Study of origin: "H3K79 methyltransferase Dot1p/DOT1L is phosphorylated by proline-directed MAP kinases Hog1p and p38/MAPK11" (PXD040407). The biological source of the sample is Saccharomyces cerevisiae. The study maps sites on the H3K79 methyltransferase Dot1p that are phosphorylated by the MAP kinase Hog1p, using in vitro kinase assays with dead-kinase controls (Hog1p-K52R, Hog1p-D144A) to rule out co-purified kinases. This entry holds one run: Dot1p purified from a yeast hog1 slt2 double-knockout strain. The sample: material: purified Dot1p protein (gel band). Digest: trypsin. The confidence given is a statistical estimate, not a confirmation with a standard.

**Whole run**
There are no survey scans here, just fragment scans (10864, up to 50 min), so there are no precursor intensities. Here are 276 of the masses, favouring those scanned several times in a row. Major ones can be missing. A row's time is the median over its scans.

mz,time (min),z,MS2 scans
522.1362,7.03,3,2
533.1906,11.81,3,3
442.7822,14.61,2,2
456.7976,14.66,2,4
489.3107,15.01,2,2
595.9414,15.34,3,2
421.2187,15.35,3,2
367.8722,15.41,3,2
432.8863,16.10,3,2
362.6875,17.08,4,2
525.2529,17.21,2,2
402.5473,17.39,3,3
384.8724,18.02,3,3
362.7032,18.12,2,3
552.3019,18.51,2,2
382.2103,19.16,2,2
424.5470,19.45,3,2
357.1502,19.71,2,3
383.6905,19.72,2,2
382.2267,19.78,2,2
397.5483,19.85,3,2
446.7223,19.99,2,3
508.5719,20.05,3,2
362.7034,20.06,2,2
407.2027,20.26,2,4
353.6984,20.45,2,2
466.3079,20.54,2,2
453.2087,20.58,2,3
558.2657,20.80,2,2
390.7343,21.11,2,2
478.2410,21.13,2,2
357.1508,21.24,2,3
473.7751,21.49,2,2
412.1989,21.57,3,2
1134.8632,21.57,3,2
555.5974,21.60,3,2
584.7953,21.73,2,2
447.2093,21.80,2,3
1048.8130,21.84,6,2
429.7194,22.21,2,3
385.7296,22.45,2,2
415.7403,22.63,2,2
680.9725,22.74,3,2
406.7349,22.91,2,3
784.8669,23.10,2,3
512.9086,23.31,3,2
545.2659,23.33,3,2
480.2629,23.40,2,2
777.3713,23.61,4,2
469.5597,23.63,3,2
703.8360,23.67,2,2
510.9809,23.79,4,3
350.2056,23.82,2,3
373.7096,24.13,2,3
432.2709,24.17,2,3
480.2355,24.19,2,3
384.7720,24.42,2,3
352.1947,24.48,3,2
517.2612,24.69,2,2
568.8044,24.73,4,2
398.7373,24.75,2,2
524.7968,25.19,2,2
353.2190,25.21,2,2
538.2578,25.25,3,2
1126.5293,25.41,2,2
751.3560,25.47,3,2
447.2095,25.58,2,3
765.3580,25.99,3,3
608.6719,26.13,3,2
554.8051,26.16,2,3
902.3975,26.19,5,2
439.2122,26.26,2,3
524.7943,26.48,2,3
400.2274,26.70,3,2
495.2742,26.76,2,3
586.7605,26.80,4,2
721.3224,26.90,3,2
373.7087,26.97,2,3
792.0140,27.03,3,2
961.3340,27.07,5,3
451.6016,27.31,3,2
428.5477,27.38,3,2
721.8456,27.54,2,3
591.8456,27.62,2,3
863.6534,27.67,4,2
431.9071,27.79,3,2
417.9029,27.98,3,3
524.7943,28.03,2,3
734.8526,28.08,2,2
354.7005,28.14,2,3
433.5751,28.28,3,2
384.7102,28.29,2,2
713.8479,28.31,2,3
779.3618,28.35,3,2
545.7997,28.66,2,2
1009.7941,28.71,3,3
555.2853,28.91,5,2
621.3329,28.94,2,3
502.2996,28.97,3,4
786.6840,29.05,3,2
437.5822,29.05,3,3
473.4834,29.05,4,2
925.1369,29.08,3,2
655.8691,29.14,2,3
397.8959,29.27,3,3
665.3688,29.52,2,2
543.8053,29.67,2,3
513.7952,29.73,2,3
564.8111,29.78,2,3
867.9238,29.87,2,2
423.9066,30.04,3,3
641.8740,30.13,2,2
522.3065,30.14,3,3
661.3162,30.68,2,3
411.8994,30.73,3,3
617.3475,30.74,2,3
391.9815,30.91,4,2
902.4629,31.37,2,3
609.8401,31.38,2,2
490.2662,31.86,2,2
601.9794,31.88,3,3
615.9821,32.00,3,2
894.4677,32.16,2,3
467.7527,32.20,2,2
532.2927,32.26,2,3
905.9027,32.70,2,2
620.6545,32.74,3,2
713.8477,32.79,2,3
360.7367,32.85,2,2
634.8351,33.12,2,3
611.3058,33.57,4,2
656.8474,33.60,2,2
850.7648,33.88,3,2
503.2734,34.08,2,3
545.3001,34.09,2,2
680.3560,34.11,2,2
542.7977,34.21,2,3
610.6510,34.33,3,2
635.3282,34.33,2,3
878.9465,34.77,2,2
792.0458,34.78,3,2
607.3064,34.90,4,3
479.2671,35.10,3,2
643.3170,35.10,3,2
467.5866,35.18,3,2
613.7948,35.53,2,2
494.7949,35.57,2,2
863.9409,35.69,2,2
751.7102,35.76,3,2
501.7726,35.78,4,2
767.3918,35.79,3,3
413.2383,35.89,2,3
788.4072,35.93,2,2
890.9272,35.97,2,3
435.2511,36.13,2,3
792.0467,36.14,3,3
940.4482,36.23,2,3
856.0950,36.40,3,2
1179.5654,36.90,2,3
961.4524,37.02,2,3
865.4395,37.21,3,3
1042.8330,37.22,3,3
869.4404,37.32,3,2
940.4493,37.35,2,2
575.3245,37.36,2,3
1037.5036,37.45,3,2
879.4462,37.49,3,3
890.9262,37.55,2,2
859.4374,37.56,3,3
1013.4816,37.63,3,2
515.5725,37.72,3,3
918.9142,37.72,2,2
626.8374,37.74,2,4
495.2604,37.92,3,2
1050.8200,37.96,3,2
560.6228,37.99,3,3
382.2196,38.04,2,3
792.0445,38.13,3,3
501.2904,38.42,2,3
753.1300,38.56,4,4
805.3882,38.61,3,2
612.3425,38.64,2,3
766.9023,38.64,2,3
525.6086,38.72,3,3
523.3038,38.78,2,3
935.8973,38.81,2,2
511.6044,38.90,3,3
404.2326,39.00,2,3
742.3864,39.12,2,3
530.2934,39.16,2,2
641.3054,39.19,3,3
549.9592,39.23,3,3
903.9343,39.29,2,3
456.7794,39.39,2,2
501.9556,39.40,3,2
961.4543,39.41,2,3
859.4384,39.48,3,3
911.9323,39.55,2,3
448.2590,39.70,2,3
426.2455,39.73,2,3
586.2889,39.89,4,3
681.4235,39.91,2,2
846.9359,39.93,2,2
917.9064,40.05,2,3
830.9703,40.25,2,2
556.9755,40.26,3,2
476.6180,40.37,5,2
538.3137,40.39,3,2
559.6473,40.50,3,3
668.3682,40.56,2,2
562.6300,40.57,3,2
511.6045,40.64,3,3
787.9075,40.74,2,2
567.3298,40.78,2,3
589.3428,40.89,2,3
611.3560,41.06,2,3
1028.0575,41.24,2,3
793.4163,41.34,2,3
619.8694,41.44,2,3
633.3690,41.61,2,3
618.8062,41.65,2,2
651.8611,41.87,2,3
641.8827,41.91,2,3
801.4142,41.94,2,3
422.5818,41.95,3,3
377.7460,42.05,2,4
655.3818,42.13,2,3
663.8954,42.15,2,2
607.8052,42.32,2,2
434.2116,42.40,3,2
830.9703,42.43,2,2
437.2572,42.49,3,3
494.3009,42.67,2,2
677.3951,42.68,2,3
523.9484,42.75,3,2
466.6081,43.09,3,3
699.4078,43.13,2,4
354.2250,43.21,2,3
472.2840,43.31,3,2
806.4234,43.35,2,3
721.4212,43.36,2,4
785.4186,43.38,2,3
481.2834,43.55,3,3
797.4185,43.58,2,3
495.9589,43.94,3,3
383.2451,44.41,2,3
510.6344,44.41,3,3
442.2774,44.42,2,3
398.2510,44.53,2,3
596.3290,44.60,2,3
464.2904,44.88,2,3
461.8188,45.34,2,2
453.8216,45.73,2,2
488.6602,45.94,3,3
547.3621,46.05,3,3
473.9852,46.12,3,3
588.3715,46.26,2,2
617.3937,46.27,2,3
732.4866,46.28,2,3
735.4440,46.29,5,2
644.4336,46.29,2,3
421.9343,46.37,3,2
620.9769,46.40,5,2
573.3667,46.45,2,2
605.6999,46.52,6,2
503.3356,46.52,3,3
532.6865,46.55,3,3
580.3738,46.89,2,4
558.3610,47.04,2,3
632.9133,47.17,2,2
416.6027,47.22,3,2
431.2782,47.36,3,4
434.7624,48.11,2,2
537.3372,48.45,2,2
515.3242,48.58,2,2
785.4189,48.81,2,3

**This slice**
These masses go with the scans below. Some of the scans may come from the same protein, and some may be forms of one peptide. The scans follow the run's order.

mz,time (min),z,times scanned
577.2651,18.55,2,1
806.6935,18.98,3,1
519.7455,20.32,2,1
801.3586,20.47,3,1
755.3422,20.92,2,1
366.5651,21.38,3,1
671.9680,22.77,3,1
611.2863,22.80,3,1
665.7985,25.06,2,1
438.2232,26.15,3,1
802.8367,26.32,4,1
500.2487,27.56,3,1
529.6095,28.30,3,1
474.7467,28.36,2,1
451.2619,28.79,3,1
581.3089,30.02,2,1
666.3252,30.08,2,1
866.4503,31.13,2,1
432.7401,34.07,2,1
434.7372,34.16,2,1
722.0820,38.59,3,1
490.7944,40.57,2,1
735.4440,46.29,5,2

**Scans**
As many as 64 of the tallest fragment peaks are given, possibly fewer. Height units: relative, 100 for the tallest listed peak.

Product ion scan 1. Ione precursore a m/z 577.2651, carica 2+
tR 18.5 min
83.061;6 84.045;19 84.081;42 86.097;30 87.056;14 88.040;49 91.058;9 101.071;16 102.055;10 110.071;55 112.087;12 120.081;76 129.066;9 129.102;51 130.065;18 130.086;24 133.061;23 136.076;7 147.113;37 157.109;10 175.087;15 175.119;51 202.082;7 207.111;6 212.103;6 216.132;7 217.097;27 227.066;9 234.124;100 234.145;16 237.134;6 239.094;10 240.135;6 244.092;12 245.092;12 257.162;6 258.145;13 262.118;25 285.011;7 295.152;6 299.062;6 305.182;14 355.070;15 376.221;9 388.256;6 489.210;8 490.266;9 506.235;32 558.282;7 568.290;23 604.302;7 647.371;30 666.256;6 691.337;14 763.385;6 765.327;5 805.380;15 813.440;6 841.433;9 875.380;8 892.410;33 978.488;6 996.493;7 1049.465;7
Match: NFSNSNNAASK
Confidence in the match: 99%
From: Suppressor protein MPT5 (MPT5, P39016)
Identified fragments: imm. K-NH3 84.081, a1 87.056, imm. F 120.081, y1-H2O 129.102, y1-NH3 130.086, y1 147.113, y2-H2O 216.132, a2 234.124, y2 234.145, b2-NH3 245.092, b2 262.118, y3 305.182, y4 376.221, y5 490.266, y6 604.302, y7 691.337, y8 805.380, y9-NH3 875.380, y9 892.410
Probably co-isolated: RYADHVVHR/2 at m/z 576.80, with y1 175.119, b4 506.235, y5 647.371, b7 841.433, b8 978.488

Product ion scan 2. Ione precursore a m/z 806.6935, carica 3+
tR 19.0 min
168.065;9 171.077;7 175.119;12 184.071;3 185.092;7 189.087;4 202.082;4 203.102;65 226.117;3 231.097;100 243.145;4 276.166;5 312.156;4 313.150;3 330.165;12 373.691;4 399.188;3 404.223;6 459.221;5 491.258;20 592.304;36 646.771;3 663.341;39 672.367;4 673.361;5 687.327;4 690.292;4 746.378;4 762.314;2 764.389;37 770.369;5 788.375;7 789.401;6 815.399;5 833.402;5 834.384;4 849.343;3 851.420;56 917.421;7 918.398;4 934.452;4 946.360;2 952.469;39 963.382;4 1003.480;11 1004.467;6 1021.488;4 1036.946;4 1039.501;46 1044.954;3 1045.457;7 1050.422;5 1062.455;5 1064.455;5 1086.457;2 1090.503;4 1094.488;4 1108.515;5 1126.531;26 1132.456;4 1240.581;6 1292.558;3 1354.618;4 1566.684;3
Match: TEVSNKEEM[Oxidation]NNSSTSTATSQTR
Confidence in the match: 99%
From: Protein ZDS1 (ZDS1, P50111)
Identified fragments: int(ST-H2O) 171.077, y1 175.119, int(SN-H2O) 184.071, int(ST) 189.087, int(SN) 202.082, a2 203.102, b2 231.097, int(NK) 243.145, y2 276.166, b3-H2O 312.156, b3 330.165, y7-H2O++ 373.691, b4-H2O 399.188, y3 404.223, int(SNKE) 459.221, y4 491.258, y5 592.304, b11++ 646.771, y6 663.341, b12++ 690.292, y7-H2O 746.378, y7 764.389, b7-H2O 770.369, b7 788.375, y8-H2O 833.402, y8 851.420, b8 917.421, y9-H2O 934.452, y9 952.469, y10-H2O 1021.488, y10 1039.501, y19++ 1044.954, y19++ M+1 1045.457, b9 1064.455, y20++ 1094.488, y11-H2O 1108.515, y11 1126.531, y12 1240.581, y13 1354.618

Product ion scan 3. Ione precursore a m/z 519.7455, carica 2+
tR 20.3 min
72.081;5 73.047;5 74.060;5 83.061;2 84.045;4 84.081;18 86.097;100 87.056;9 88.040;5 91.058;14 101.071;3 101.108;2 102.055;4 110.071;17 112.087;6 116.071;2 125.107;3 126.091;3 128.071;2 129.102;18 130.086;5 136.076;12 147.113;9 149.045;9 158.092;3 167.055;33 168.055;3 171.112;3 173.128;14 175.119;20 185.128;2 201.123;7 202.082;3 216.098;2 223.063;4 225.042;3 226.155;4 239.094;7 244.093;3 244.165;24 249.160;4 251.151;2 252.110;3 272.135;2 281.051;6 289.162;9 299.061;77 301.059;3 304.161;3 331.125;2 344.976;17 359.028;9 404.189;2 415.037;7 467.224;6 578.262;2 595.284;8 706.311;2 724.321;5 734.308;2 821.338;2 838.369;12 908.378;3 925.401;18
Match: ISNEQYER
Confidence in the match: 99%
From: ATP-dependent 6-phosphofructokinase subunit beta (PFK2, P16862)
Identified fragments: imm. E-H2O 84.045, imm. L/I 86.097, imm. N 87.056, imm. Q 101.071, imm. E 102.055, imm. R-NH3 112.087, imm. Y 136.076, y1-NH3 158.092, a2 173.128, y1 175.119, b2 201.123, y2 304.161, int(SNE) 331.125, y3 467.224, y4-NH3 578.262, y4 595.284, y5-H2O 706.311, y5 724.321, y6-NH3 821.338, y6 838.369, y7-NH3 908.378, y7 925.401

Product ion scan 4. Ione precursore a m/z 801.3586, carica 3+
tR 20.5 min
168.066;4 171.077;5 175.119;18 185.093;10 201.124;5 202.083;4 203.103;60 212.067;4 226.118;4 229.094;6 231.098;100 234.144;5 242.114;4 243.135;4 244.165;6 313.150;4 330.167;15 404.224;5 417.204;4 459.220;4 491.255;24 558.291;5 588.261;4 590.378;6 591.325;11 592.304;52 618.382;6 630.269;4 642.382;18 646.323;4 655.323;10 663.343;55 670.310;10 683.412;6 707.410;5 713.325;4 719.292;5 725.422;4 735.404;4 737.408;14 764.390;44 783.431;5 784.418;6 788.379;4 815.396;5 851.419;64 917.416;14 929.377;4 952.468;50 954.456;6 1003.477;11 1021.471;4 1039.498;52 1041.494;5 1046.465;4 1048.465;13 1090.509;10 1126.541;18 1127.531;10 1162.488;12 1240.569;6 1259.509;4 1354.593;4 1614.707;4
Relative to scan 2, this peptide measures about 16.00 Da lighter. Recurring here: scan 2's y6, y7, y8, y9, y10, y11, y12 and y13. Shifted by that mass: scan 2's b9 to 1048.465.
Match: TEVSNKEEMNNSSTSTATSQTR
Confidence in the match: 99%
From: Protein ZDS1 (ZDS1, P50111)
Identified fragments: y1 175.119, int(SN) 202.083, a2 203.103, int(NN) 229.094, b2 231.098, b3 330.167, y3 404.224, b4 417.204, b8++ 459.220, y4 491.255, y5 592.304, b11-NH3++ 630.269, y6-NH3 646.323, y6 663.343, y7 764.390, b7 788.379, y8 851.419, b8 917.416, y9 952.468, y10-H2O 1021.471, y10 1039.498, b9 1048.465, y11 1126.541, b10 1162.488, y12 1240.569, b11-NH3 1259.509, y13 1354.593, y15 1614.707

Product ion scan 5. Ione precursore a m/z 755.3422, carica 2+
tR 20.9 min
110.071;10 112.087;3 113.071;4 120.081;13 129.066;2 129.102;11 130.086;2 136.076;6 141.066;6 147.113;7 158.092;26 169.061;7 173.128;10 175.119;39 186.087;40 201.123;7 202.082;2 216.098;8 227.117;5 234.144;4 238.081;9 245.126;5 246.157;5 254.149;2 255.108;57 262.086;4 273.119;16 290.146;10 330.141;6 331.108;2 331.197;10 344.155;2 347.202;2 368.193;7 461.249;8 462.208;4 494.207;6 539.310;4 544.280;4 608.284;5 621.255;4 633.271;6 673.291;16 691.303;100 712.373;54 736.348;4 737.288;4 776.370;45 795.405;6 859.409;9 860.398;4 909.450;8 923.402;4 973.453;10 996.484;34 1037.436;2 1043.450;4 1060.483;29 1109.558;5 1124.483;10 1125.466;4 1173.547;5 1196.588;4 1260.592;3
Match: NASISNM[Oxidation]PAM[Oxidation]NTAR
Confidence in the match: 99%
From: Suppressor protein MPT5 (MPT5, P39016)
Identified fragments: imm. R-NH3 112.087, a2 158.092, b2-NH3 169.061, y1 175.119, b2 186.087, a3 245.126, y2 246.157, b3-H2O 255.108, b3 273.119, y3 347.202, b4-H2O 368.193, y4 461.249, y8++ 462.208, y5-CH4SO 544.280, y5 608.284, y7-CH4SO 712.373, y7 776.370, y8-CH4SO 859.409, y8 923.402, y9-CH4SO 973.453, y9 1037.436, y10-CH4SO 1060.483, y10 1124.483, y12-CH4SO 1260.592

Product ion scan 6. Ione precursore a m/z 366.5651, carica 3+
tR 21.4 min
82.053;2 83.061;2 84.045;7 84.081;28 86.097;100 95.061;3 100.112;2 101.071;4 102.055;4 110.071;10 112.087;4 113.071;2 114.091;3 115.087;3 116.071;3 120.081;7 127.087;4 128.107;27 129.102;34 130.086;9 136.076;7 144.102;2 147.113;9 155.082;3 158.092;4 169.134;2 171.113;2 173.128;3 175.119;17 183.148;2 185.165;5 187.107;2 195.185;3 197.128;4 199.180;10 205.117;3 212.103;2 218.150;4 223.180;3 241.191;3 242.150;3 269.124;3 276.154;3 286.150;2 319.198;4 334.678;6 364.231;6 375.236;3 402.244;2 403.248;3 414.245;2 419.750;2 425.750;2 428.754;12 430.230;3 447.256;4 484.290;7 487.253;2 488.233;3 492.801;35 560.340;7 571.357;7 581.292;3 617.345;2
Match: IKERPVSLR
Confidence in the match: 95%
From: Protein ZDS1 (ZDS1, P50111)
Identified fragments: imm. E-H2O 84.045, imm. K-NH3 84.081, imm. L/I 86.097, imm. E 102.055, imm. R-NH3 112.087, y1-NH3 158.092, int(PV-CO) 169.134, y1 175.119, int(VS) 187.107, int(PV) 197.128, int(ER) 286.150, y6++ 364.231, y3 375.236, int(KER) 414.245, y7-H2O++ 419.750, y7++ 428.754, y8-NH3++ 484.290, y8++ 492.801, y5 571.357

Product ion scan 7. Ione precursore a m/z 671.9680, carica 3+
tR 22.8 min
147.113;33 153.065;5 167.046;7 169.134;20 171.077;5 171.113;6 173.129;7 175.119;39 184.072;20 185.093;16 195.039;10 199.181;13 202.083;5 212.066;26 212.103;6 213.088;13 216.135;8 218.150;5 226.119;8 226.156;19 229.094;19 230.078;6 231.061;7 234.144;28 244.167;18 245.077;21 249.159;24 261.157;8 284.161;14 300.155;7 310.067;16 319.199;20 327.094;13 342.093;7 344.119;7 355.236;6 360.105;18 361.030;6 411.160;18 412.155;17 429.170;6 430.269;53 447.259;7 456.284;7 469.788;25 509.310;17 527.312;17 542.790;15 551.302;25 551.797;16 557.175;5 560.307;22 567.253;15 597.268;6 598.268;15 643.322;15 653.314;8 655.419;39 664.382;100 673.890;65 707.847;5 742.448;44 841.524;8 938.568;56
Match: NNDEEDDEDPVSPKPVSK
Confidence in the match: 99%
From: Negative regulator of sporulation MDS3 (MDS3, P53094)
Identified fragments: y1 147.113, b2-NH3 212.066, y2-H2O 216.135, b2 229.094, y2 234.144, int(PVS) 284.161, b3-NH3 327.094, int(EDD-H2O) 342.093, b3 344.119, int(EDD) 360.105, y4 430.269, y9++ 469.788, int(PVSPK) 509.310, y6 655.419, y7 742.448, y8 841.524, y9 938.568

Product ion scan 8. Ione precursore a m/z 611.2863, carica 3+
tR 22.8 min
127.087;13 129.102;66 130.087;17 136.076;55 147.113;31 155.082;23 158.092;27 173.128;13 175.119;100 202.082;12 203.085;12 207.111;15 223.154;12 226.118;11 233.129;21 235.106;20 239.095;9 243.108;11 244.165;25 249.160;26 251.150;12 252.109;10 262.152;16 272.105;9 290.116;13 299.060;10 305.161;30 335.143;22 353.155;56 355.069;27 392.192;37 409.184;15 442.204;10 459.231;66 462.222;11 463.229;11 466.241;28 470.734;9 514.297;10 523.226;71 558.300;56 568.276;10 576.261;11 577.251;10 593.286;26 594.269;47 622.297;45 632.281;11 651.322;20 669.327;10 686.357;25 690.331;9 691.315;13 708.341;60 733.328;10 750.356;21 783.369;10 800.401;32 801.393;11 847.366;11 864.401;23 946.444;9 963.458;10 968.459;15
Match: SQHIGQGPYNQVNM[Oxidation]SR
Confidence in the match: 99%
From: Suppressor protein MPT5 (MPT5, P39016)
Identified fragments: int(GP-CO) 127.087, imm. Y 136.076, int(GP) 155.082, y1-NH3 158.092, y1 175.119, int(HI-CO) 223.154, int(NQ) 243.108, int(HI) 251.150, y2 262.152, b3-H2O 335.143, b3 353.155, y3 409.184, y4-CH4SO 459.231, b4 466.241, y4 523.226, y5-CH4SO 558.300, y5 622.297, b6 651.322, y6-CH4SO 686.357, b7-H2O 690.331, b7-NH3 691.315, b7 708.341, y6-NH3 733.328, y6 750.356, y7-CH4SO 800.401, y7-NH3 847.366, y7 864.401, y8-CH4SO 963.458, b9 968.459

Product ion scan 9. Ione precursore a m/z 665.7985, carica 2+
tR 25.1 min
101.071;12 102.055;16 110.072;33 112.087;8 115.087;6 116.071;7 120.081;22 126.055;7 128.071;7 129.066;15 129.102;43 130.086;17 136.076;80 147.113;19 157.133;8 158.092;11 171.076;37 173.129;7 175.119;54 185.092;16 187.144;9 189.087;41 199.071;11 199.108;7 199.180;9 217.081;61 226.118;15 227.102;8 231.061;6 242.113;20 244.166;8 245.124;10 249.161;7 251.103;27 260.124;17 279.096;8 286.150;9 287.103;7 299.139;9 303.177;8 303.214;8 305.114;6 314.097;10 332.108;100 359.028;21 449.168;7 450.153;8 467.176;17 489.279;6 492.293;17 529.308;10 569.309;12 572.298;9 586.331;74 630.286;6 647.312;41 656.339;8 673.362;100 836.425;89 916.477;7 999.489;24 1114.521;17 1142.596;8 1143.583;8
Match: TDDYYSPSVQR
Confidence in the match: 99%
From: Negative regulator of sporulation MDS3 (MDS3, P53094)
Identified fragments: imm. Q 101.071, imm. R-NH3 112.087, imm. Y 136.076, y1-NH3 158.092, y1 175.119, int(SP) 185.092, a2 189.087, b2-H2O 199.071, b2 217.081, int(DD) 231.061, int(YS) 251.103, int(DY) 279.096, y2-NH3 286.150, y2 303.177, b3-H2O 314.097, b3 332.108, y4 489.279, y5-NH3 569.309, y5 586.331, y6-NH3 656.339, y6 673.362, y7 836.425, y8 999.489, y9 1114.521

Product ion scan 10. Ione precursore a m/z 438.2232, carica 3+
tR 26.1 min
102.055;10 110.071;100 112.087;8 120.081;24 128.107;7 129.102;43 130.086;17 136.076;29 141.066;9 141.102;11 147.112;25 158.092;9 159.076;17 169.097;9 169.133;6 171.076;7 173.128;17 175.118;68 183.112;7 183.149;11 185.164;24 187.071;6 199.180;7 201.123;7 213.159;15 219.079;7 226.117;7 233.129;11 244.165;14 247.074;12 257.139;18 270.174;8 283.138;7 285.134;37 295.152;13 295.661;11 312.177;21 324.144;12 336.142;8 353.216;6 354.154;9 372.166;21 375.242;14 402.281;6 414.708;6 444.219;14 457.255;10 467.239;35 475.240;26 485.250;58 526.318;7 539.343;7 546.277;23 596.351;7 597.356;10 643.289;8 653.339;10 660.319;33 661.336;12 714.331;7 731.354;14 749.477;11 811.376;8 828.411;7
Match: HFSLPANAYHR
Confidence in the match: 99%
From: Suppressor protein MPT5 (MPT5, P39016)
Identified fragments: imm. H 110.071, imm. R-NH3 112.087, imm. F 120.081, imm. Y 136.076, int(PA-CO) 141.102, y1-NH3 158.092, int(PA) 169.097, int(SL-CO) 173.128, y1 175.118, int(SL-H2O) 183.112, int(SL) 201.123, a2 257.139, int(PAN) 283.138, b2 285.134, y2-NH3 295.152, y2 312.177, b3-H2O 354.154, b3 372.166, y7++ 414.708, a4 457.255, b4-H2O 467.239, y3 475.240, b4 485.250, y4 546.277, y5-NH3 643.289, b6 653.339, y5 660.319, y6-NH3 714.331, y6 731.354, y7-NH3 811.376, y7 828.411

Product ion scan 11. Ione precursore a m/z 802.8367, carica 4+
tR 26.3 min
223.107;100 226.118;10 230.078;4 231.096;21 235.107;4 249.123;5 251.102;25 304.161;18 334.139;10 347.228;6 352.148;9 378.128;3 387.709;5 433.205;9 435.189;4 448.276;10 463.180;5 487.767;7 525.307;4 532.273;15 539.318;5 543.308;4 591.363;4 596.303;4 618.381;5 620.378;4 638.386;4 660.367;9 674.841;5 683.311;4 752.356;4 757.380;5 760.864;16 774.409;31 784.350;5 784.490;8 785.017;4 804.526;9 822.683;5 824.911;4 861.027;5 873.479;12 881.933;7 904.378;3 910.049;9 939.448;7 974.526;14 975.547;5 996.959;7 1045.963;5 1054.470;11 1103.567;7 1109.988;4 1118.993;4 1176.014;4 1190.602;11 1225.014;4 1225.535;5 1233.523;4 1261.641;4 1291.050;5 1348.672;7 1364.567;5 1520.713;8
Match: SYTEFDDNEDDDNKGDSASETVNKVEER
Confidence in the match: 99%
From: Protein ZDS1 (ZDS1, P50111)
Identified fragments: a2 223.107, int(DN) 230.078, int(TE) 231.096, b2 251.102, y2 304.161, b3-H2O 334.139, b3 352.148, int(FDD) 378.128, y6++ 387.709, y3 433.205, b4-H2O 463.180, y8++ 487.767, y4 532.273, y5 660.367, y12++ 674.841, y14-NH3++ 752.356, y6-NH3 757.380, y14++ 760.864, y6 774.409, y21+++ 784.350, y22+++ 822.683, y15++ 824.911, y23+++ 861.027, y7 873.479, y16++ 881.933, y24+++ 910.049, y17++ 939.448, y8 974.526, y18++ 996.959, y19-NH3++ 1045.963, y19++ 1054.470, y9 1103.567, y20-H2O++ 1109.988, y20++ 1118.993, y21++ 1176.014, y10 1190.602, y22-NH3++ 1225.014, y22++ 1233.523, y11 1261.641, y23++ 1291.050, y12 1348.672, y24++ 1364.567, y14 1520.713

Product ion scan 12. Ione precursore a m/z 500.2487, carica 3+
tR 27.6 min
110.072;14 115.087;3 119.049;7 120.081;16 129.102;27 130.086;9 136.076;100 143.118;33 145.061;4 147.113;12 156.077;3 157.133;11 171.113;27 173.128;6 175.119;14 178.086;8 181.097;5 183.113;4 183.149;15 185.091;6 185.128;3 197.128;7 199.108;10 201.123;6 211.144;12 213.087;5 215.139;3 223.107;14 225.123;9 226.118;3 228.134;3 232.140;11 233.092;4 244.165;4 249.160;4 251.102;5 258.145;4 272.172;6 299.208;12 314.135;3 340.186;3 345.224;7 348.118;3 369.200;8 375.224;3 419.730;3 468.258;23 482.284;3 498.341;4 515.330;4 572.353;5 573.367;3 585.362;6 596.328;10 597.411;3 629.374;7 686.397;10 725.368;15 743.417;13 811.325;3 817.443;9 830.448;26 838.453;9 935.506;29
Match: YSDPTPLENLHGR
Confidence in the match: 99%
From: Protein ZDS1 (ZDS1, P50111)
Identified fragments: imm. H 110.072, imm. Y 136.076, int(PT-CO) 171.113, y1 175.119, int(PT-H2O) 181.097, int(PL-CO) 183.149, int(DP-CO) 185.091, int(PT) 199.108, int(PL) 211.144, int(DP) 213.087, a2 223.107, int(NL) 228.134, y2 232.140, b2-H2O 233.092, b2 251.102, int(DPT) 314.135, int(PLE) 340.186, b3-H2O 348.118, y3 369.200, y7++ 419.730, y8++ 468.258, y4 482.284, y5 596.328, y6 725.368, y7 838.453, y8 935.506

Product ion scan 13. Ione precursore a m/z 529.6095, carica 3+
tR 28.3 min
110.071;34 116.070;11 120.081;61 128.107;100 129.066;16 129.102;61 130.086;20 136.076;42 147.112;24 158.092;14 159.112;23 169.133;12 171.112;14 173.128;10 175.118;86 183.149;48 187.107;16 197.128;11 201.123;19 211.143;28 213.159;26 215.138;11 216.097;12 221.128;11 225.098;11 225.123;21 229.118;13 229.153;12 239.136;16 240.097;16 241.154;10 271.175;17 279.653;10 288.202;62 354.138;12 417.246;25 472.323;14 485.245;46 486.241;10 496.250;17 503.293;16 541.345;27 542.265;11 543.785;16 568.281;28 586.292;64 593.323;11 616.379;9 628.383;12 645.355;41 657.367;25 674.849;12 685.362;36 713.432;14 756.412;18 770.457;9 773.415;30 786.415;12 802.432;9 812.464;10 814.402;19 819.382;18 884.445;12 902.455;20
Match: VRNDTVEQDLELR
Confidence in the match: 99%
From: Protein ZDS1 (ZDS1, P50111)
Identified fragments: b2-NH3++ 120.081, y1-NH3 158.092, y1 175.118, y2-NH3 271.175, y2 288.202, y3 417.246, b4 485.245, b5-H2O 568.281, b5 586.292, y5 645.355, a6 657.367, b6 685.362, y6 773.415, b7 814.402, y7-H2O 884.445, y7 902.455

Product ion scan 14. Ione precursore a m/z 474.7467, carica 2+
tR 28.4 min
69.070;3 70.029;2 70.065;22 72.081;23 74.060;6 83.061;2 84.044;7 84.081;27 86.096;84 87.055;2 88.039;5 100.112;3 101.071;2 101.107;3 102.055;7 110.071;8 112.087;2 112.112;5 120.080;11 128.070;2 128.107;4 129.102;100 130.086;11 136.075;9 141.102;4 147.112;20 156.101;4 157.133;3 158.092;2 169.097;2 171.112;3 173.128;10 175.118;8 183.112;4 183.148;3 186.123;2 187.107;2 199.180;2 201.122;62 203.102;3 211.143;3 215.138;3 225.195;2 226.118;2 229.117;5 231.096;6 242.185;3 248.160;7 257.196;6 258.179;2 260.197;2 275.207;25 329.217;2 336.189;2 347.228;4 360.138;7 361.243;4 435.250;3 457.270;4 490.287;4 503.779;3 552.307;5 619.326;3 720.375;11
Match: DITEELTK
Confidence in the match: 99%
From: Protein ZDS1 (ZDS1, P50111)
Identified fragments: imm. T 74.060, imm. E-H2O 84.044, imm. K-NH3 84.081, imm. L/I 86.096, a1 88.039, imm. K 101.107, imm. E 102.055, y1-H2O 129.102, y1-NH3 130.086, y1 147.112, a2 201.122, b2 229.117, y2 248.160, int(TEE) 360.138, y3 361.243, y4 490.287, y5 619.326, y6 720.375

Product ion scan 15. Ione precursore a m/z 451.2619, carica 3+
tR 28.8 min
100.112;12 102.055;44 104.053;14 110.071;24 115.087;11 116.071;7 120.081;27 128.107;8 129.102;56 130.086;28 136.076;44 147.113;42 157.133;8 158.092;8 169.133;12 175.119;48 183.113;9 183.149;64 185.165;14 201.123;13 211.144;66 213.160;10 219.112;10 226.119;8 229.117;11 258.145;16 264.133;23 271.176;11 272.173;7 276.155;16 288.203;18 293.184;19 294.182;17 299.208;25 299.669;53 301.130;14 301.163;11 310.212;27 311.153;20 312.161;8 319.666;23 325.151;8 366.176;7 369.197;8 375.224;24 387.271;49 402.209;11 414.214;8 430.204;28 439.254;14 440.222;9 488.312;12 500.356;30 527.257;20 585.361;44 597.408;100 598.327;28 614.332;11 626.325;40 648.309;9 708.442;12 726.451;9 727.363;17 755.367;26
Match: SGREPVEPIVLR
Confidence in the match: 99%
From: Protein ZDS1 (ZDS1, P50111)
Identified fragments: imm. E 102.055, y1-NH3 158.092, y1 175.119, b5++ 264.133, y2-NH3 271.176, y2 288.203, y5++ 299.208, b3 301.163, int(PIV) 310.212, y3 387.271, a4 402.209, b4 430.204, int(VEPI) 439.254, int(GREP) 440.222, y4 500.356, b5 527.257, y5 597.408, a6 598.327, b6 626.325, y6-H2O 708.442, y6 726.451, b7 755.367

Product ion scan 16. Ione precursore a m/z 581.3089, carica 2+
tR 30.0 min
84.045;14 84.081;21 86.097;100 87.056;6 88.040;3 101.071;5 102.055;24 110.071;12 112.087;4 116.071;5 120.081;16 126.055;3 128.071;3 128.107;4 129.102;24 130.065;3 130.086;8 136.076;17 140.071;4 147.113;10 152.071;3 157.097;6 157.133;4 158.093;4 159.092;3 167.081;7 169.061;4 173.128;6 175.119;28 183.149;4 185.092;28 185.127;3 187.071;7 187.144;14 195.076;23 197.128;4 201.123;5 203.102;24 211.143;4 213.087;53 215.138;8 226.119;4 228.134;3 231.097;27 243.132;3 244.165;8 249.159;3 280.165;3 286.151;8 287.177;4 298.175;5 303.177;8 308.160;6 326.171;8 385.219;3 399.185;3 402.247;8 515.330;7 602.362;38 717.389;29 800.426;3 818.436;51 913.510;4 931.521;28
Match: TELTVLSQDR
Confidence in the match: 75%
Also possible: other, probability 25%
From: RQC trigger complex helicase SLH1 (SLH1, P53327), if the peptide is right
Identified fragments: imm. E-H2O 84.045, imm. L/I 86.097, imm. D 88.040, imm. Q 101.071, imm. E 102.055, imm. R-NH3 112.087, y1-NH3 158.093, int(TV-CO) 173.128, y1 175.119, int(LT-CO) 187.144, int(LT-H2O) 197.128, int(TV) 201.123, a2 203.102, b2-H2O 213.087, int(LT) 215.138, b2 231.097, int(EL) 243.132, b3-H2O 326.171, y6 717.389, y7-H2O 800.426, y7 818.436, y8-H2O 913.510, y8 931.521

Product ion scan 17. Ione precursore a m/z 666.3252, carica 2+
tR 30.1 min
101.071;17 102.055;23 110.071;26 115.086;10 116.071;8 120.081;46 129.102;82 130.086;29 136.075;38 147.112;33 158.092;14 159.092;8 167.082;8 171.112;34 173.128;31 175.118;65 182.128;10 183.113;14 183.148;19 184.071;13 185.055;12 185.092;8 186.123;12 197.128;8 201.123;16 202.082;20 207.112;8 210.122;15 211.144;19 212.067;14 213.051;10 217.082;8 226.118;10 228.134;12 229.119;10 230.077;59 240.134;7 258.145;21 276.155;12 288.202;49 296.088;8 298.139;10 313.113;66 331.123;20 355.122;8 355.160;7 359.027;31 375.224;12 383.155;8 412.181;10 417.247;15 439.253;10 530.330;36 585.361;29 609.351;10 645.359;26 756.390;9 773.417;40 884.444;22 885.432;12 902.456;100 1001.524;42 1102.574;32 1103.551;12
Relative to scan 13, this peptide measures about 255.17 Da lighter. The peaks in common include scan 13's y1, y2, y3, y5, y6 and y7. Moved by the same mass: that scan's b4 to 230.077 (b2 here), b5 to 331.123 (b3 here).
Match: NDTVEQDLELR
Confidence in the match: 99%
From: Protein ZDS1 (ZDS1, P50111)
Identified fragments: imm. Q 101.071, imm. E 102.055, y1-NH3 158.092, int(TV-CO) 173.128, y1 175.118, int(TV-H2O) 183.113, int(TV) 201.123, a2 202.082, b2-H2O 212.067, b2-NH3 213.051, int(DT) 217.082, int(VE) 229.119, b2 230.077, y2 288.202, b3-H2O 313.113, b3 331.123, b4-H2O 412.181, y3 417.247, y4 530.330, y5 645.359, y6-NH3 756.390, y6 773.417, y7-H2O 884.444, y7-NH3 885.432, y7 902.456, y8 1001.524, y9 1102.574

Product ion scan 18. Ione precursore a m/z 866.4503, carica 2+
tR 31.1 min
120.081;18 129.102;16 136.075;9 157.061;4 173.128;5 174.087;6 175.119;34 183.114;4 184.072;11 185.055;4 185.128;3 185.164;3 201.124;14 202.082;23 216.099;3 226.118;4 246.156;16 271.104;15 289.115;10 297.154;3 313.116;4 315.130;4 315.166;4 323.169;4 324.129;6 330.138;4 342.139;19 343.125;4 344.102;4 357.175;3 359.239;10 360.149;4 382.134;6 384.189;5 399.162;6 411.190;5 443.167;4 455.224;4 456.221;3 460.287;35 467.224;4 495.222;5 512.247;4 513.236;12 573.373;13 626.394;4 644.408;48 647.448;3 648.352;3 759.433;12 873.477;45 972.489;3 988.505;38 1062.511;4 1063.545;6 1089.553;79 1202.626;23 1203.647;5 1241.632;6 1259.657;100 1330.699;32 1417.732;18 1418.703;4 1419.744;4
Match: ISNSAGLTDNDAITLAR
Confidence in the match: 99%
From: Protein ZDS1 (ZDS1, P50111)
Identified fragments: a2 173.128, int(SN-CO) 174.087, y1 175.119, b2-H2O 183.114, int(SN-H2O) 184.072, int(AI) 185.128, b2 201.124, int(SN) 202.082, int(SAG) 216.099, y2 246.156, int(SNS-H2O) 271.104, int(SNS) 289.115, b3-H2O 297.154, b3 315.166, int(NSAG) 330.138, y3 359.239, int(SNSA) 360.149, b4-H2O 384.189, b5-H2O 455.224, y4 460.287, b6-H2O 512.247, b6-NH3 513.236, y5 573.373, y6-H2O 626.394, y6 644.408, y7 759.433, y8 873.477, y9 988.505, y10 1089.553, y11 1202.626, y12 1259.657, y13 1330.699, y14 1417.732

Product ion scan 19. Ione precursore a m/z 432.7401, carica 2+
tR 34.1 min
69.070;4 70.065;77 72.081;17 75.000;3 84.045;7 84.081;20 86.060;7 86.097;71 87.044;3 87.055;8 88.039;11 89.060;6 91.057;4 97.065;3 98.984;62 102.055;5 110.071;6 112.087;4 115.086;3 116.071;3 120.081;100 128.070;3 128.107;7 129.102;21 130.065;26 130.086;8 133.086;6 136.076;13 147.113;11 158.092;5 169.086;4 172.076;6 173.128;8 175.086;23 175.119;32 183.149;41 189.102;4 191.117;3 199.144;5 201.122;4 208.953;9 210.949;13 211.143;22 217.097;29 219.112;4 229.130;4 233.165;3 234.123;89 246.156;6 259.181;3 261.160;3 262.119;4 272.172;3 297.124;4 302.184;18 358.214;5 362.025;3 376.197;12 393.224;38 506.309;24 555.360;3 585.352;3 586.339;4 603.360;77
Match: NFPIFAR
Confidence in the match: 98%
From: Negative regulator of sporulation MDS3 (MDS3, P53094)
Identified fragments: imm. P 70.065, imm. L/I 86.097, a1 87.055, imm. R-NH3 112.087, imm. F 120.081, y1-NH3 158.092, y1 175.119, int(PI-CO) 183.149, int(FA-CO) 191.117, int(PI) 211.143, int(FA) 219.112, y2-NH3 229.130, int(IF-CO) 233.165, a2 234.123, y2 246.156, int(IF) 261.160, b2 262.119, y5++ 302.184, int(FPI) 358.214, y3-NH3 376.197, y3 393.224, y4 506.309, y5-NH3 586.339, y5 603.360

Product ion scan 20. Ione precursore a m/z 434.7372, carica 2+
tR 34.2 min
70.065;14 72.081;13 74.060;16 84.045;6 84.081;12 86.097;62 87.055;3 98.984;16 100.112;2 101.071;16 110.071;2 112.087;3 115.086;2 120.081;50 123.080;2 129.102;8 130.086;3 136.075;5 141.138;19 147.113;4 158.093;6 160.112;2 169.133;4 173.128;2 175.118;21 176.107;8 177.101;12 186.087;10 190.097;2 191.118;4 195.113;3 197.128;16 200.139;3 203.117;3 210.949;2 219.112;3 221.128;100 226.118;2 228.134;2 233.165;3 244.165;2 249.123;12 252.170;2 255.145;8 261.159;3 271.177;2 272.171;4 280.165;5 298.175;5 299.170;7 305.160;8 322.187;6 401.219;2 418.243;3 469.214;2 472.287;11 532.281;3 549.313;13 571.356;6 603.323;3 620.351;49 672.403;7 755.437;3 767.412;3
Match: TFANLFR
Confidence in the match: 99%
From: Protein ZDS1 (ZDS1, P50111)
Identified fragments: a1 74.060, imm. L/I 86.097, imm. N 87.055, imm. R-NH3 112.087, imm. F 120.081, y1-NH3 158.093, y1 175.118, int(AN) 186.087, int(FA-CO) 191.118, int(NL-CO) 200.139, int(FA) 219.112, a2 221.128, int(NL) 228.134, int(LF-CO) 233.165, b2 249.123, int(LF) 261.159, int(ANL) 299.170, y2-NH3 305.160, y2 322.187, y3-NH3 418.243, y4-NH3 532.281, y4 549.313, y5-NH3 603.323, y5 620.351, y6 767.412

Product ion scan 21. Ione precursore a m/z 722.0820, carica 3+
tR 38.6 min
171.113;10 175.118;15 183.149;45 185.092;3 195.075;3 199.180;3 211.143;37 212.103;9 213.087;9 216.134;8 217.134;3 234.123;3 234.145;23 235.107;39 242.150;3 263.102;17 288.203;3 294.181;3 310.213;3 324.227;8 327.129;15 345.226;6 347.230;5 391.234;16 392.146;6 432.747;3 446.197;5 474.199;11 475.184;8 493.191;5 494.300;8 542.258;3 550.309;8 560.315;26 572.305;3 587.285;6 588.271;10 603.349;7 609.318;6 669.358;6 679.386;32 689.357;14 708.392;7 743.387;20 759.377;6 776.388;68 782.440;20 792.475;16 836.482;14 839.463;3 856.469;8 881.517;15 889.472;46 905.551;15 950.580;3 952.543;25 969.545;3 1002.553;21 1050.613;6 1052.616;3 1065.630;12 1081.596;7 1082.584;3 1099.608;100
Match: IKENSPIVALPLLSESQGIR
Confidence in the match: 99%
From: Negative regulator of sporulation MDS3 (MDS3, P53094)
Identified fragments: int(VA) 171.113, y1 175.118, int(PI-CO) 183.149, int(SP) 185.092, int(PI) 211.143, y2 288.203, int(PIV) 310.213, int(LPL) 324.227, y3 345.226, b8-NH3++ 432.747, y10++ 550.309, y5 560.315, b5 572.305, b6 669.358, y6 689.357, y7 776.388, b7 782.440, b8 881.517, y8 889.472, b9 952.543, y9 1002.553, b10 1065.630, y10-H2O 1081.596, y10-NH3 1082.584, y10 1099.608

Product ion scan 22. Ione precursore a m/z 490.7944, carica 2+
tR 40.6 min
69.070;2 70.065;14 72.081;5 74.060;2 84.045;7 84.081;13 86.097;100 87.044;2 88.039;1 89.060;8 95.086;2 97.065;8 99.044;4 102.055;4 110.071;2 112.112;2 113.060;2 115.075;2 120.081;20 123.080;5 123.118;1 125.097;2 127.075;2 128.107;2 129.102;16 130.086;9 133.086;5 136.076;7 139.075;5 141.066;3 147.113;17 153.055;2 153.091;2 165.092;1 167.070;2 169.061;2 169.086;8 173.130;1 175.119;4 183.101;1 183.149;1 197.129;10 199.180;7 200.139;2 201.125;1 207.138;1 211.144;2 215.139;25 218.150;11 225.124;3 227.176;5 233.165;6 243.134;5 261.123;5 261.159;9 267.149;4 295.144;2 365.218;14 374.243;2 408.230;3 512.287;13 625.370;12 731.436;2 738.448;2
Match: ELILFFAK
Confidence in the match: 99%
From: Negative regulator of sporulation MDS3 (MDS3, P53094)
Identified fragments: imm. E-H2O 84.045, imm. K-NH3 84.081, imm. L/I 86.097, a1 102.055, imm. F 120.081, y1-H2O 129.102, y1-NH3 130.086, y1 147.113, int(LI-CO) 199.180, y2-H2O 200.139, y2-NH3 201.125, a2 215.139, y2 218.150, b2-H2O 225.124, int(LI) 227.176, int(LF-CO) 233.165, b2 243.134, int(LF) 261.159, int(FF-CO) 267.149, int(FF) 295.144, y3 365.218, int(ILF) 374.243, int(LFF) 408.230, y4 512.287, y5 625.370, y6 738.448

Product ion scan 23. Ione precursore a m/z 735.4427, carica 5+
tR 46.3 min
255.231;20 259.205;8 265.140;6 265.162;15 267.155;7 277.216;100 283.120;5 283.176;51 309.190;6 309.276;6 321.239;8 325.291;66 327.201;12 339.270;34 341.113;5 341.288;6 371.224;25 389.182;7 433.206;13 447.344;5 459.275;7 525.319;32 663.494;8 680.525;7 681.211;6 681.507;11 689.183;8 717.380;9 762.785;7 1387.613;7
Match: not identified

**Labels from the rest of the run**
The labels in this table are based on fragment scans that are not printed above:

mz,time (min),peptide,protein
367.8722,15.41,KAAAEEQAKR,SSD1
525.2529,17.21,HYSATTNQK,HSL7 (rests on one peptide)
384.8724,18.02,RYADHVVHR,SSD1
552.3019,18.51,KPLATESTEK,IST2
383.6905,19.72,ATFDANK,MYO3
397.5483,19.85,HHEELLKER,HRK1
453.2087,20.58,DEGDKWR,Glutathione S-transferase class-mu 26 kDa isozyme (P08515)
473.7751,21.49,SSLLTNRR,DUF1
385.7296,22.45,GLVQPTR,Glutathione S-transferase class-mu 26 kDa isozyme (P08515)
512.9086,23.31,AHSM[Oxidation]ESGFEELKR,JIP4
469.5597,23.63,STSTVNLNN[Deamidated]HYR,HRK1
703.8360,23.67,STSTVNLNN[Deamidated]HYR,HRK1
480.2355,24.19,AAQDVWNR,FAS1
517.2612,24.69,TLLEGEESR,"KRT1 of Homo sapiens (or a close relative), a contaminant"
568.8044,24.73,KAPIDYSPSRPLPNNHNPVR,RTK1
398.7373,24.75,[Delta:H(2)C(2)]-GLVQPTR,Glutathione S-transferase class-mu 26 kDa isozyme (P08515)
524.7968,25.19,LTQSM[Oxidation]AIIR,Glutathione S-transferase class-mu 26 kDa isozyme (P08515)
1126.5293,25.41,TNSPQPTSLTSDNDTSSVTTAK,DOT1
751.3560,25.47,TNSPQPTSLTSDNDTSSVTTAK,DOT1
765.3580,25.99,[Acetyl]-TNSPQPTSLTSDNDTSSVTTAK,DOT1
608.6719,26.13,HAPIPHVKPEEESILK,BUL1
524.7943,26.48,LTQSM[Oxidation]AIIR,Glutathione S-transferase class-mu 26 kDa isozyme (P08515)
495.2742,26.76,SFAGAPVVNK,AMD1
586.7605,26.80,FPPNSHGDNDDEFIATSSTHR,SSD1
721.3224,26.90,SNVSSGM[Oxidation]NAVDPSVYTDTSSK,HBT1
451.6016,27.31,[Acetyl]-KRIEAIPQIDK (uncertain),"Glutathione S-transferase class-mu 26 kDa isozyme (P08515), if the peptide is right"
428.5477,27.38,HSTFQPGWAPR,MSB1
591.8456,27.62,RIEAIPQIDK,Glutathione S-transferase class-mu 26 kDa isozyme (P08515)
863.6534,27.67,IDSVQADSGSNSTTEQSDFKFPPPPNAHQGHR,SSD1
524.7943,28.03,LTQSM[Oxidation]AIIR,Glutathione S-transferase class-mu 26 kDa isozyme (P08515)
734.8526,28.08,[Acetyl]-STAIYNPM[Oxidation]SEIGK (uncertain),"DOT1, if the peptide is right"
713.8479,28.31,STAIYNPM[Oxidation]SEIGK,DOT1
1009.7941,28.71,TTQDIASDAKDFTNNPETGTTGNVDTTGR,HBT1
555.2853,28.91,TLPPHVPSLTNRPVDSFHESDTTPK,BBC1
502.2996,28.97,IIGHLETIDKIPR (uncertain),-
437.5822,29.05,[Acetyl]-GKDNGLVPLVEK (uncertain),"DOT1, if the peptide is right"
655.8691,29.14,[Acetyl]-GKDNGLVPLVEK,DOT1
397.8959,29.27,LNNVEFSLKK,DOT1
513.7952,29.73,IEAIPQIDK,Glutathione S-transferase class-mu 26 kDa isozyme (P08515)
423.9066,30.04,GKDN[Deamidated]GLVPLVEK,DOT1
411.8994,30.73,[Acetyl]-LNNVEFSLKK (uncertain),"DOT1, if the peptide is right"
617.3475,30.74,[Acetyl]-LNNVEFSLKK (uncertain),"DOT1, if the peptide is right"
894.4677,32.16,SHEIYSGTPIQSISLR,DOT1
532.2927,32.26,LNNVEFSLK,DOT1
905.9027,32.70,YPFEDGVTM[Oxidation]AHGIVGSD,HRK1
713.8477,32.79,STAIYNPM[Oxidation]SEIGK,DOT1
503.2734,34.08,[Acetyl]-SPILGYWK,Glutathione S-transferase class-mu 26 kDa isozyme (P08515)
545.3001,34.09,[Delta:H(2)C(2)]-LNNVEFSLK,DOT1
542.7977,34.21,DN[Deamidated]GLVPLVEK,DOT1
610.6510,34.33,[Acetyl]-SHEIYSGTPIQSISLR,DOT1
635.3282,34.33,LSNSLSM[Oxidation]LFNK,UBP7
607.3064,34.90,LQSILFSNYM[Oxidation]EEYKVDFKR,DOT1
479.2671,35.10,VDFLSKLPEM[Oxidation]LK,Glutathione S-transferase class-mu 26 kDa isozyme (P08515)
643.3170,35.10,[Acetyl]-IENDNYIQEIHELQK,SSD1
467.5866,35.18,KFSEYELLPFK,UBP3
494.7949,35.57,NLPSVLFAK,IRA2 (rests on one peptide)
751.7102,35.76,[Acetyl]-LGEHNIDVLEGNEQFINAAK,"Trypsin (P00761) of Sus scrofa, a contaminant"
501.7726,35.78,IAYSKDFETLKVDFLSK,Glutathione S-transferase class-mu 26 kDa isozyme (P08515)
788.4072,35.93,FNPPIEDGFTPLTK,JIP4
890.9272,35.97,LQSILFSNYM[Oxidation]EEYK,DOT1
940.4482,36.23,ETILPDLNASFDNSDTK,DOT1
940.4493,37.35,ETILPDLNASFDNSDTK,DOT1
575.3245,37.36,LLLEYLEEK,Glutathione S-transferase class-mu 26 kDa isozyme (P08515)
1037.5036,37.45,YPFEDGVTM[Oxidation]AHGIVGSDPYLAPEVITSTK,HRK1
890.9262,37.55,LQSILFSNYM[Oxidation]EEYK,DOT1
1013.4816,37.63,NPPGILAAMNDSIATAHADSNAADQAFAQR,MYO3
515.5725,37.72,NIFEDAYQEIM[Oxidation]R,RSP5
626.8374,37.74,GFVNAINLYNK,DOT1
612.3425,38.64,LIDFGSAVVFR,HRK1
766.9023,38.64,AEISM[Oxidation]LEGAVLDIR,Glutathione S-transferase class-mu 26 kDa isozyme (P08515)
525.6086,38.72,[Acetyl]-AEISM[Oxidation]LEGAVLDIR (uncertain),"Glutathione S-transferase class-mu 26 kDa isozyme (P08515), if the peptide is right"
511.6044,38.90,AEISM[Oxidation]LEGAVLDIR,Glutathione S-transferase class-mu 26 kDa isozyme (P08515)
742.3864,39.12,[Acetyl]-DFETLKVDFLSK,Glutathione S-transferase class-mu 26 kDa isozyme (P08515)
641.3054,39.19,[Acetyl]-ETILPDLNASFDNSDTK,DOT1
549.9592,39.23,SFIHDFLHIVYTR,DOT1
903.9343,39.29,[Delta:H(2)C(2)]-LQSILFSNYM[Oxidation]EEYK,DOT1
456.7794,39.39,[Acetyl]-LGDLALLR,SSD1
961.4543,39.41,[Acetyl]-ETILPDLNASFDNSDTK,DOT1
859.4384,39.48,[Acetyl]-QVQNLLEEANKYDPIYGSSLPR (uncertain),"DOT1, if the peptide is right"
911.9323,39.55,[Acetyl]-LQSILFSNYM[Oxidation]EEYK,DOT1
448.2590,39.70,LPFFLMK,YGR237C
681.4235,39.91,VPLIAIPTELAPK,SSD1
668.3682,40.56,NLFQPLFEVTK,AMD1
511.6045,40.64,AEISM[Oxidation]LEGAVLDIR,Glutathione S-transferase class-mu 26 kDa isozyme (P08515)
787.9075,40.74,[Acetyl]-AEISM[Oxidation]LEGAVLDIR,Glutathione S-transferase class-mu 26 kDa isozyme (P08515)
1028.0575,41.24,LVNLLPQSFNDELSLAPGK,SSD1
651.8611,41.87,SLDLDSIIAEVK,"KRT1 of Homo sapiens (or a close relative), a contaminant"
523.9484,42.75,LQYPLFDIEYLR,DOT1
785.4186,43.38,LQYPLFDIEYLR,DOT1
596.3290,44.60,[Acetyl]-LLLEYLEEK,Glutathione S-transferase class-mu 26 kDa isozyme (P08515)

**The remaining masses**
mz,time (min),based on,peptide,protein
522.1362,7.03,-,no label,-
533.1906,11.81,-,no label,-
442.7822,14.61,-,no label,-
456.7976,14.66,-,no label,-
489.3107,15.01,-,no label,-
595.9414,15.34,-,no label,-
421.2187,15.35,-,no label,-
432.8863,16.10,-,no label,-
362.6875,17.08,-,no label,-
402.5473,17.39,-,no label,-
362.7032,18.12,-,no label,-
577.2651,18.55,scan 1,NFSNSNNAASK,MPT5
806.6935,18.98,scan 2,TEVSNKEEM[Oxidation]NNSSTSTATSQTR,ZDS1
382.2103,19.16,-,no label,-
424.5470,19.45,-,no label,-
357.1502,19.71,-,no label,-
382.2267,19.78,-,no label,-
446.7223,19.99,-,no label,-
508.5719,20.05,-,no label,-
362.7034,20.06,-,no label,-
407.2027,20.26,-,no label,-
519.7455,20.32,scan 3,ISNEQYER,PFK2
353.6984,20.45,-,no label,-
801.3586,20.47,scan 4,TEVSNKEEMNNSSTSTATSQTR,ZDS1
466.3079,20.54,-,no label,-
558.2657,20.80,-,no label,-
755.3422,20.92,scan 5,NASISNM[Oxidation]PAM[Oxidation]NTAR,MPT5
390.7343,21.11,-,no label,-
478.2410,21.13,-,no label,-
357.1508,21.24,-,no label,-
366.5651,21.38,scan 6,IKERPVSLR,ZDS1
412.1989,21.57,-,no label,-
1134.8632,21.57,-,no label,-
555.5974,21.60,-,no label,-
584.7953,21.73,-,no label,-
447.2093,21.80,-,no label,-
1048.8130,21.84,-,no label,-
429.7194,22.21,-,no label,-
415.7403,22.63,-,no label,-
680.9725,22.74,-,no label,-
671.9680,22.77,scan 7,NNDEEDDEDPVSPKPVSK,MDS3
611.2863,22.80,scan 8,SQHIGQGPYNQVNM[Oxidation]SR,MPT5
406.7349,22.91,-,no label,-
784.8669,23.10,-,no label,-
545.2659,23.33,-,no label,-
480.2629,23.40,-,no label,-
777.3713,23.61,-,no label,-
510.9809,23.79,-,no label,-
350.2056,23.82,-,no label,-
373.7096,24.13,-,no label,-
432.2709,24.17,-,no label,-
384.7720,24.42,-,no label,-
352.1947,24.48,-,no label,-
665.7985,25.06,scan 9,TDDYYSPSVQR,MDS3
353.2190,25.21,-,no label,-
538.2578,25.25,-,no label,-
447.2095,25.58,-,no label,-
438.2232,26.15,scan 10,HFSLPANAYHR,MPT5
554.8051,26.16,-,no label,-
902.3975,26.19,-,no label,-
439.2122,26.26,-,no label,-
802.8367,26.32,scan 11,SYTEFDDNEDDDNKGDSASETVNKVEER,ZDS1
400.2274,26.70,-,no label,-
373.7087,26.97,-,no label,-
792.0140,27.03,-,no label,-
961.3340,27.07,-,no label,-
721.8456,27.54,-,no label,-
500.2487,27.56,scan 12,YSDPTPLENLHGR,ZDS1
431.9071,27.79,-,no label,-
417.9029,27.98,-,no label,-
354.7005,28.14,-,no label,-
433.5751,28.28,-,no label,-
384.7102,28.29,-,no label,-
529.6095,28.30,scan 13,VRNDTVEQDLELR,ZDS1
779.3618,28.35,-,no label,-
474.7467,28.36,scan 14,DITEELTK,ZDS1
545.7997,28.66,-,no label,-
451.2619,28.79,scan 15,SGREPVEPIVLR,ZDS1
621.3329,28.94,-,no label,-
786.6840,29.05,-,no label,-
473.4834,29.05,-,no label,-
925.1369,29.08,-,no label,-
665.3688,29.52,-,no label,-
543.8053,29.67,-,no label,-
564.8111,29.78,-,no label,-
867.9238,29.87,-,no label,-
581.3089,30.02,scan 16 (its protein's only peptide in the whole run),TELTVLSQDR (uncertain),"SLH1, if the peptide is right (rests on one peptide)"
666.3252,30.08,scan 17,NDTVEQDLELR,ZDS1
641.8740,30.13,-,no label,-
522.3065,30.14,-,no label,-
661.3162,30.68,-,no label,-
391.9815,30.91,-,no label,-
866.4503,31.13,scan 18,ISNSAGLTDNDAITLAR,ZDS1
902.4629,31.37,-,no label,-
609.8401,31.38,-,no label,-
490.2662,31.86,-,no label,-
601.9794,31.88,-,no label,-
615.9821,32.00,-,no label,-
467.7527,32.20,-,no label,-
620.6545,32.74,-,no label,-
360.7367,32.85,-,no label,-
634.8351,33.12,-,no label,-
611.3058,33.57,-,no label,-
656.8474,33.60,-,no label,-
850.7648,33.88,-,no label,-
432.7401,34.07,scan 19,NFPIFAR,MDS3
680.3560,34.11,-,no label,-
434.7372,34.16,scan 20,TFANLFR,ZDS1
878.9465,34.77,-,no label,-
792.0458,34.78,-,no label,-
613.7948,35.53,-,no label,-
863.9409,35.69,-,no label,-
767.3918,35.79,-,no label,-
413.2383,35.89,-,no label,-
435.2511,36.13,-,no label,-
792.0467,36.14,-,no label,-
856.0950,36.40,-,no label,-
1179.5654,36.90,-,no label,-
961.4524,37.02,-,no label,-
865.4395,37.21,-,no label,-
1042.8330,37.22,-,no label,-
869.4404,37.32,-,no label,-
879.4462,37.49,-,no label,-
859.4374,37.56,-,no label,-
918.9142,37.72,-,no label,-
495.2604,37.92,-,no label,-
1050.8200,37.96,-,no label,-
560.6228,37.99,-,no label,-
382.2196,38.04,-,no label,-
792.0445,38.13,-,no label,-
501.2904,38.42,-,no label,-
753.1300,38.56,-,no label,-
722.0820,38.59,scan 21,IKENSPIVALPLLSESQGIR,MDS3
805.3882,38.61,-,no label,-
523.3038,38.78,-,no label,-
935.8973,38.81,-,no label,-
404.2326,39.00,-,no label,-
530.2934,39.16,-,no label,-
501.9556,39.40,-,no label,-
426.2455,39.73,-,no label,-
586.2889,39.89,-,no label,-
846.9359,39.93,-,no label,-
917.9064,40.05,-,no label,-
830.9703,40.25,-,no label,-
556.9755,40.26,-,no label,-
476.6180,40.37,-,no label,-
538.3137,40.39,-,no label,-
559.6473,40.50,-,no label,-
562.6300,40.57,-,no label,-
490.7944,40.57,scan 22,ELILFFAK,MDS3
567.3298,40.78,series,"likely an ethoxylated polymer, one of a series 44.026 Da apart in neutral mass",-
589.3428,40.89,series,"likely an ethoxylated polymer, one of a series 44.026 Da apart in neutral mass",-
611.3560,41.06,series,"likely an ethoxylated polymer, one of a series 44.026 Da apart in neutral mass",-
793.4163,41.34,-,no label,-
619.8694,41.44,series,"likely an ethoxylated polymer, one of a series 44.026 Da apart in neutral mass",-
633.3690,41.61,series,"likely an ethoxylated polymer, one of a series 44.026 Da apart in neutral mass",-
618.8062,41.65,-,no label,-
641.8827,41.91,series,"likely an ethoxylated polymer, one of a series 44.026 Da apart in neutral mass",-
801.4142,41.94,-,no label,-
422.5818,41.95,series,"likely an ethoxylated polymer, one of a series 44.026 Da apart in neutral mass",-
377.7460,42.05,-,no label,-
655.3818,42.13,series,"likely an ethoxylated polymer, one of a series 44.026 Da apart in neutral mass",-
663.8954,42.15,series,"likely an ethoxylated polymer, one of a series 44.026 Da apart in neutral mass",-
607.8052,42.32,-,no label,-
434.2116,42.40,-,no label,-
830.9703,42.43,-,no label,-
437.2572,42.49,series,"likely an ethoxylated polymer, one of a series 44.026 Da apart in neutral mass",-
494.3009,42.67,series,"likely an ethoxylated polymer, one of a series 44.026 Da apart in neutral mass",-
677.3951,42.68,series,"likely an ethoxylated polymer, one of a series 44.026 Da apart in neutral mass",-
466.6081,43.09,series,"likely an ethoxylated polymer, one of a series 44.026 Da apart in neutral mass",-
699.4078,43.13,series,"likely an ethoxylated polymer, one of a series 44.026 Da apart in neutral mass",-
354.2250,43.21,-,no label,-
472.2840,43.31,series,"likely an ethoxylated polymer, one of a series 44.026 Da apart in neutral mass",-
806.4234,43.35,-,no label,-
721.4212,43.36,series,"likely an ethoxylated polymer, one of a series 44.026 Da apart in neutral mass",-
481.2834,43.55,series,"likely an ethoxylated polymer, one of a series 44.026 Da apart in neutral mass",-
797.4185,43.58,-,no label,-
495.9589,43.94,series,"likely an ethoxylated polymer, one of a series 44.026 Da apart in neutral mass",-
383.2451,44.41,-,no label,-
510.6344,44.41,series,"likely an ethoxylated polymer, one of a series 44.026 Da apart in neutral mass",-
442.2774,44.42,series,"likely an ethoxylated polymer, one of a series 44.026 Da apart in neutral mass",-
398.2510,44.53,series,"likely an ethoxylated polymer, one of a series 44.026 Da apart in neutral mass",-
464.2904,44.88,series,"likely an ethoxylated polymer, one of a series 44.026 Da apart in neutral mass",-
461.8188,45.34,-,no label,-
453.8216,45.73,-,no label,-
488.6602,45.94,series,"likely an ethoxylated polymer, one of a series 44.026 Da apart in neutral mass",-
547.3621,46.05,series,"likely an ethoxylated polymer, one of a series 44.026 Da apart in neutral mass",-
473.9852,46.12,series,"likely an ethoxylated polymer, one of a series 44.026 Da apart in neutral mass",-
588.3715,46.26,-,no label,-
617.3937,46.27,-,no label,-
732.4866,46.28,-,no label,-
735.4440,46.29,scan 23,no label,-
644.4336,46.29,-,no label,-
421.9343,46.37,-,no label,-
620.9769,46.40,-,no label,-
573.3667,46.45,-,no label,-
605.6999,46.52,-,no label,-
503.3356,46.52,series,"likely an ethoxylated polymer, one of a series 44.026 Da apart in neutral mass",-
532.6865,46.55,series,"likely an ethoxylated polymer, one of a series 44.026 Da apart in neutral mass",-
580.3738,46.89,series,"likely an ethoxylated polymer, one of a series 44.026 Da apart in neutral mass",-
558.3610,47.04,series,"likely an ethoxylated polymer, one of a series 44.026 Da apart in neutral mass",-
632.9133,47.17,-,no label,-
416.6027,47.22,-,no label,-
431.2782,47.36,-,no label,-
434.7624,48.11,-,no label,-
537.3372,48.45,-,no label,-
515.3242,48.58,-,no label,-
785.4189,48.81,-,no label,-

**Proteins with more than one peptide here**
- Scans 1, 5, 8 and 10: 4 peptides of Suppressor protein MPT5 (MPT5, P39016). These scans cover residues 174-184, 660-670 and 820-849 of its 859 residues.
- Scans 2, 4, 6, 11, 12, 13, 14, 15, 17, 18 and 20: 10 peptides of Protein ZDS1 (ZDS1, P50111). These scans cover residues 99-111, 240-267, 271-304, 465-477, 554-575, 581-587 and 630-641 of its 915 residues.
- Scans 7, 9, 19, 21 and 22: 5 peptides of Negative regulator of sporulation MDS3 (MDS3, P53094). These scans cover residues 76-83, 324-343, 435-445, 629-635 and 682-699 of its 1487 residues.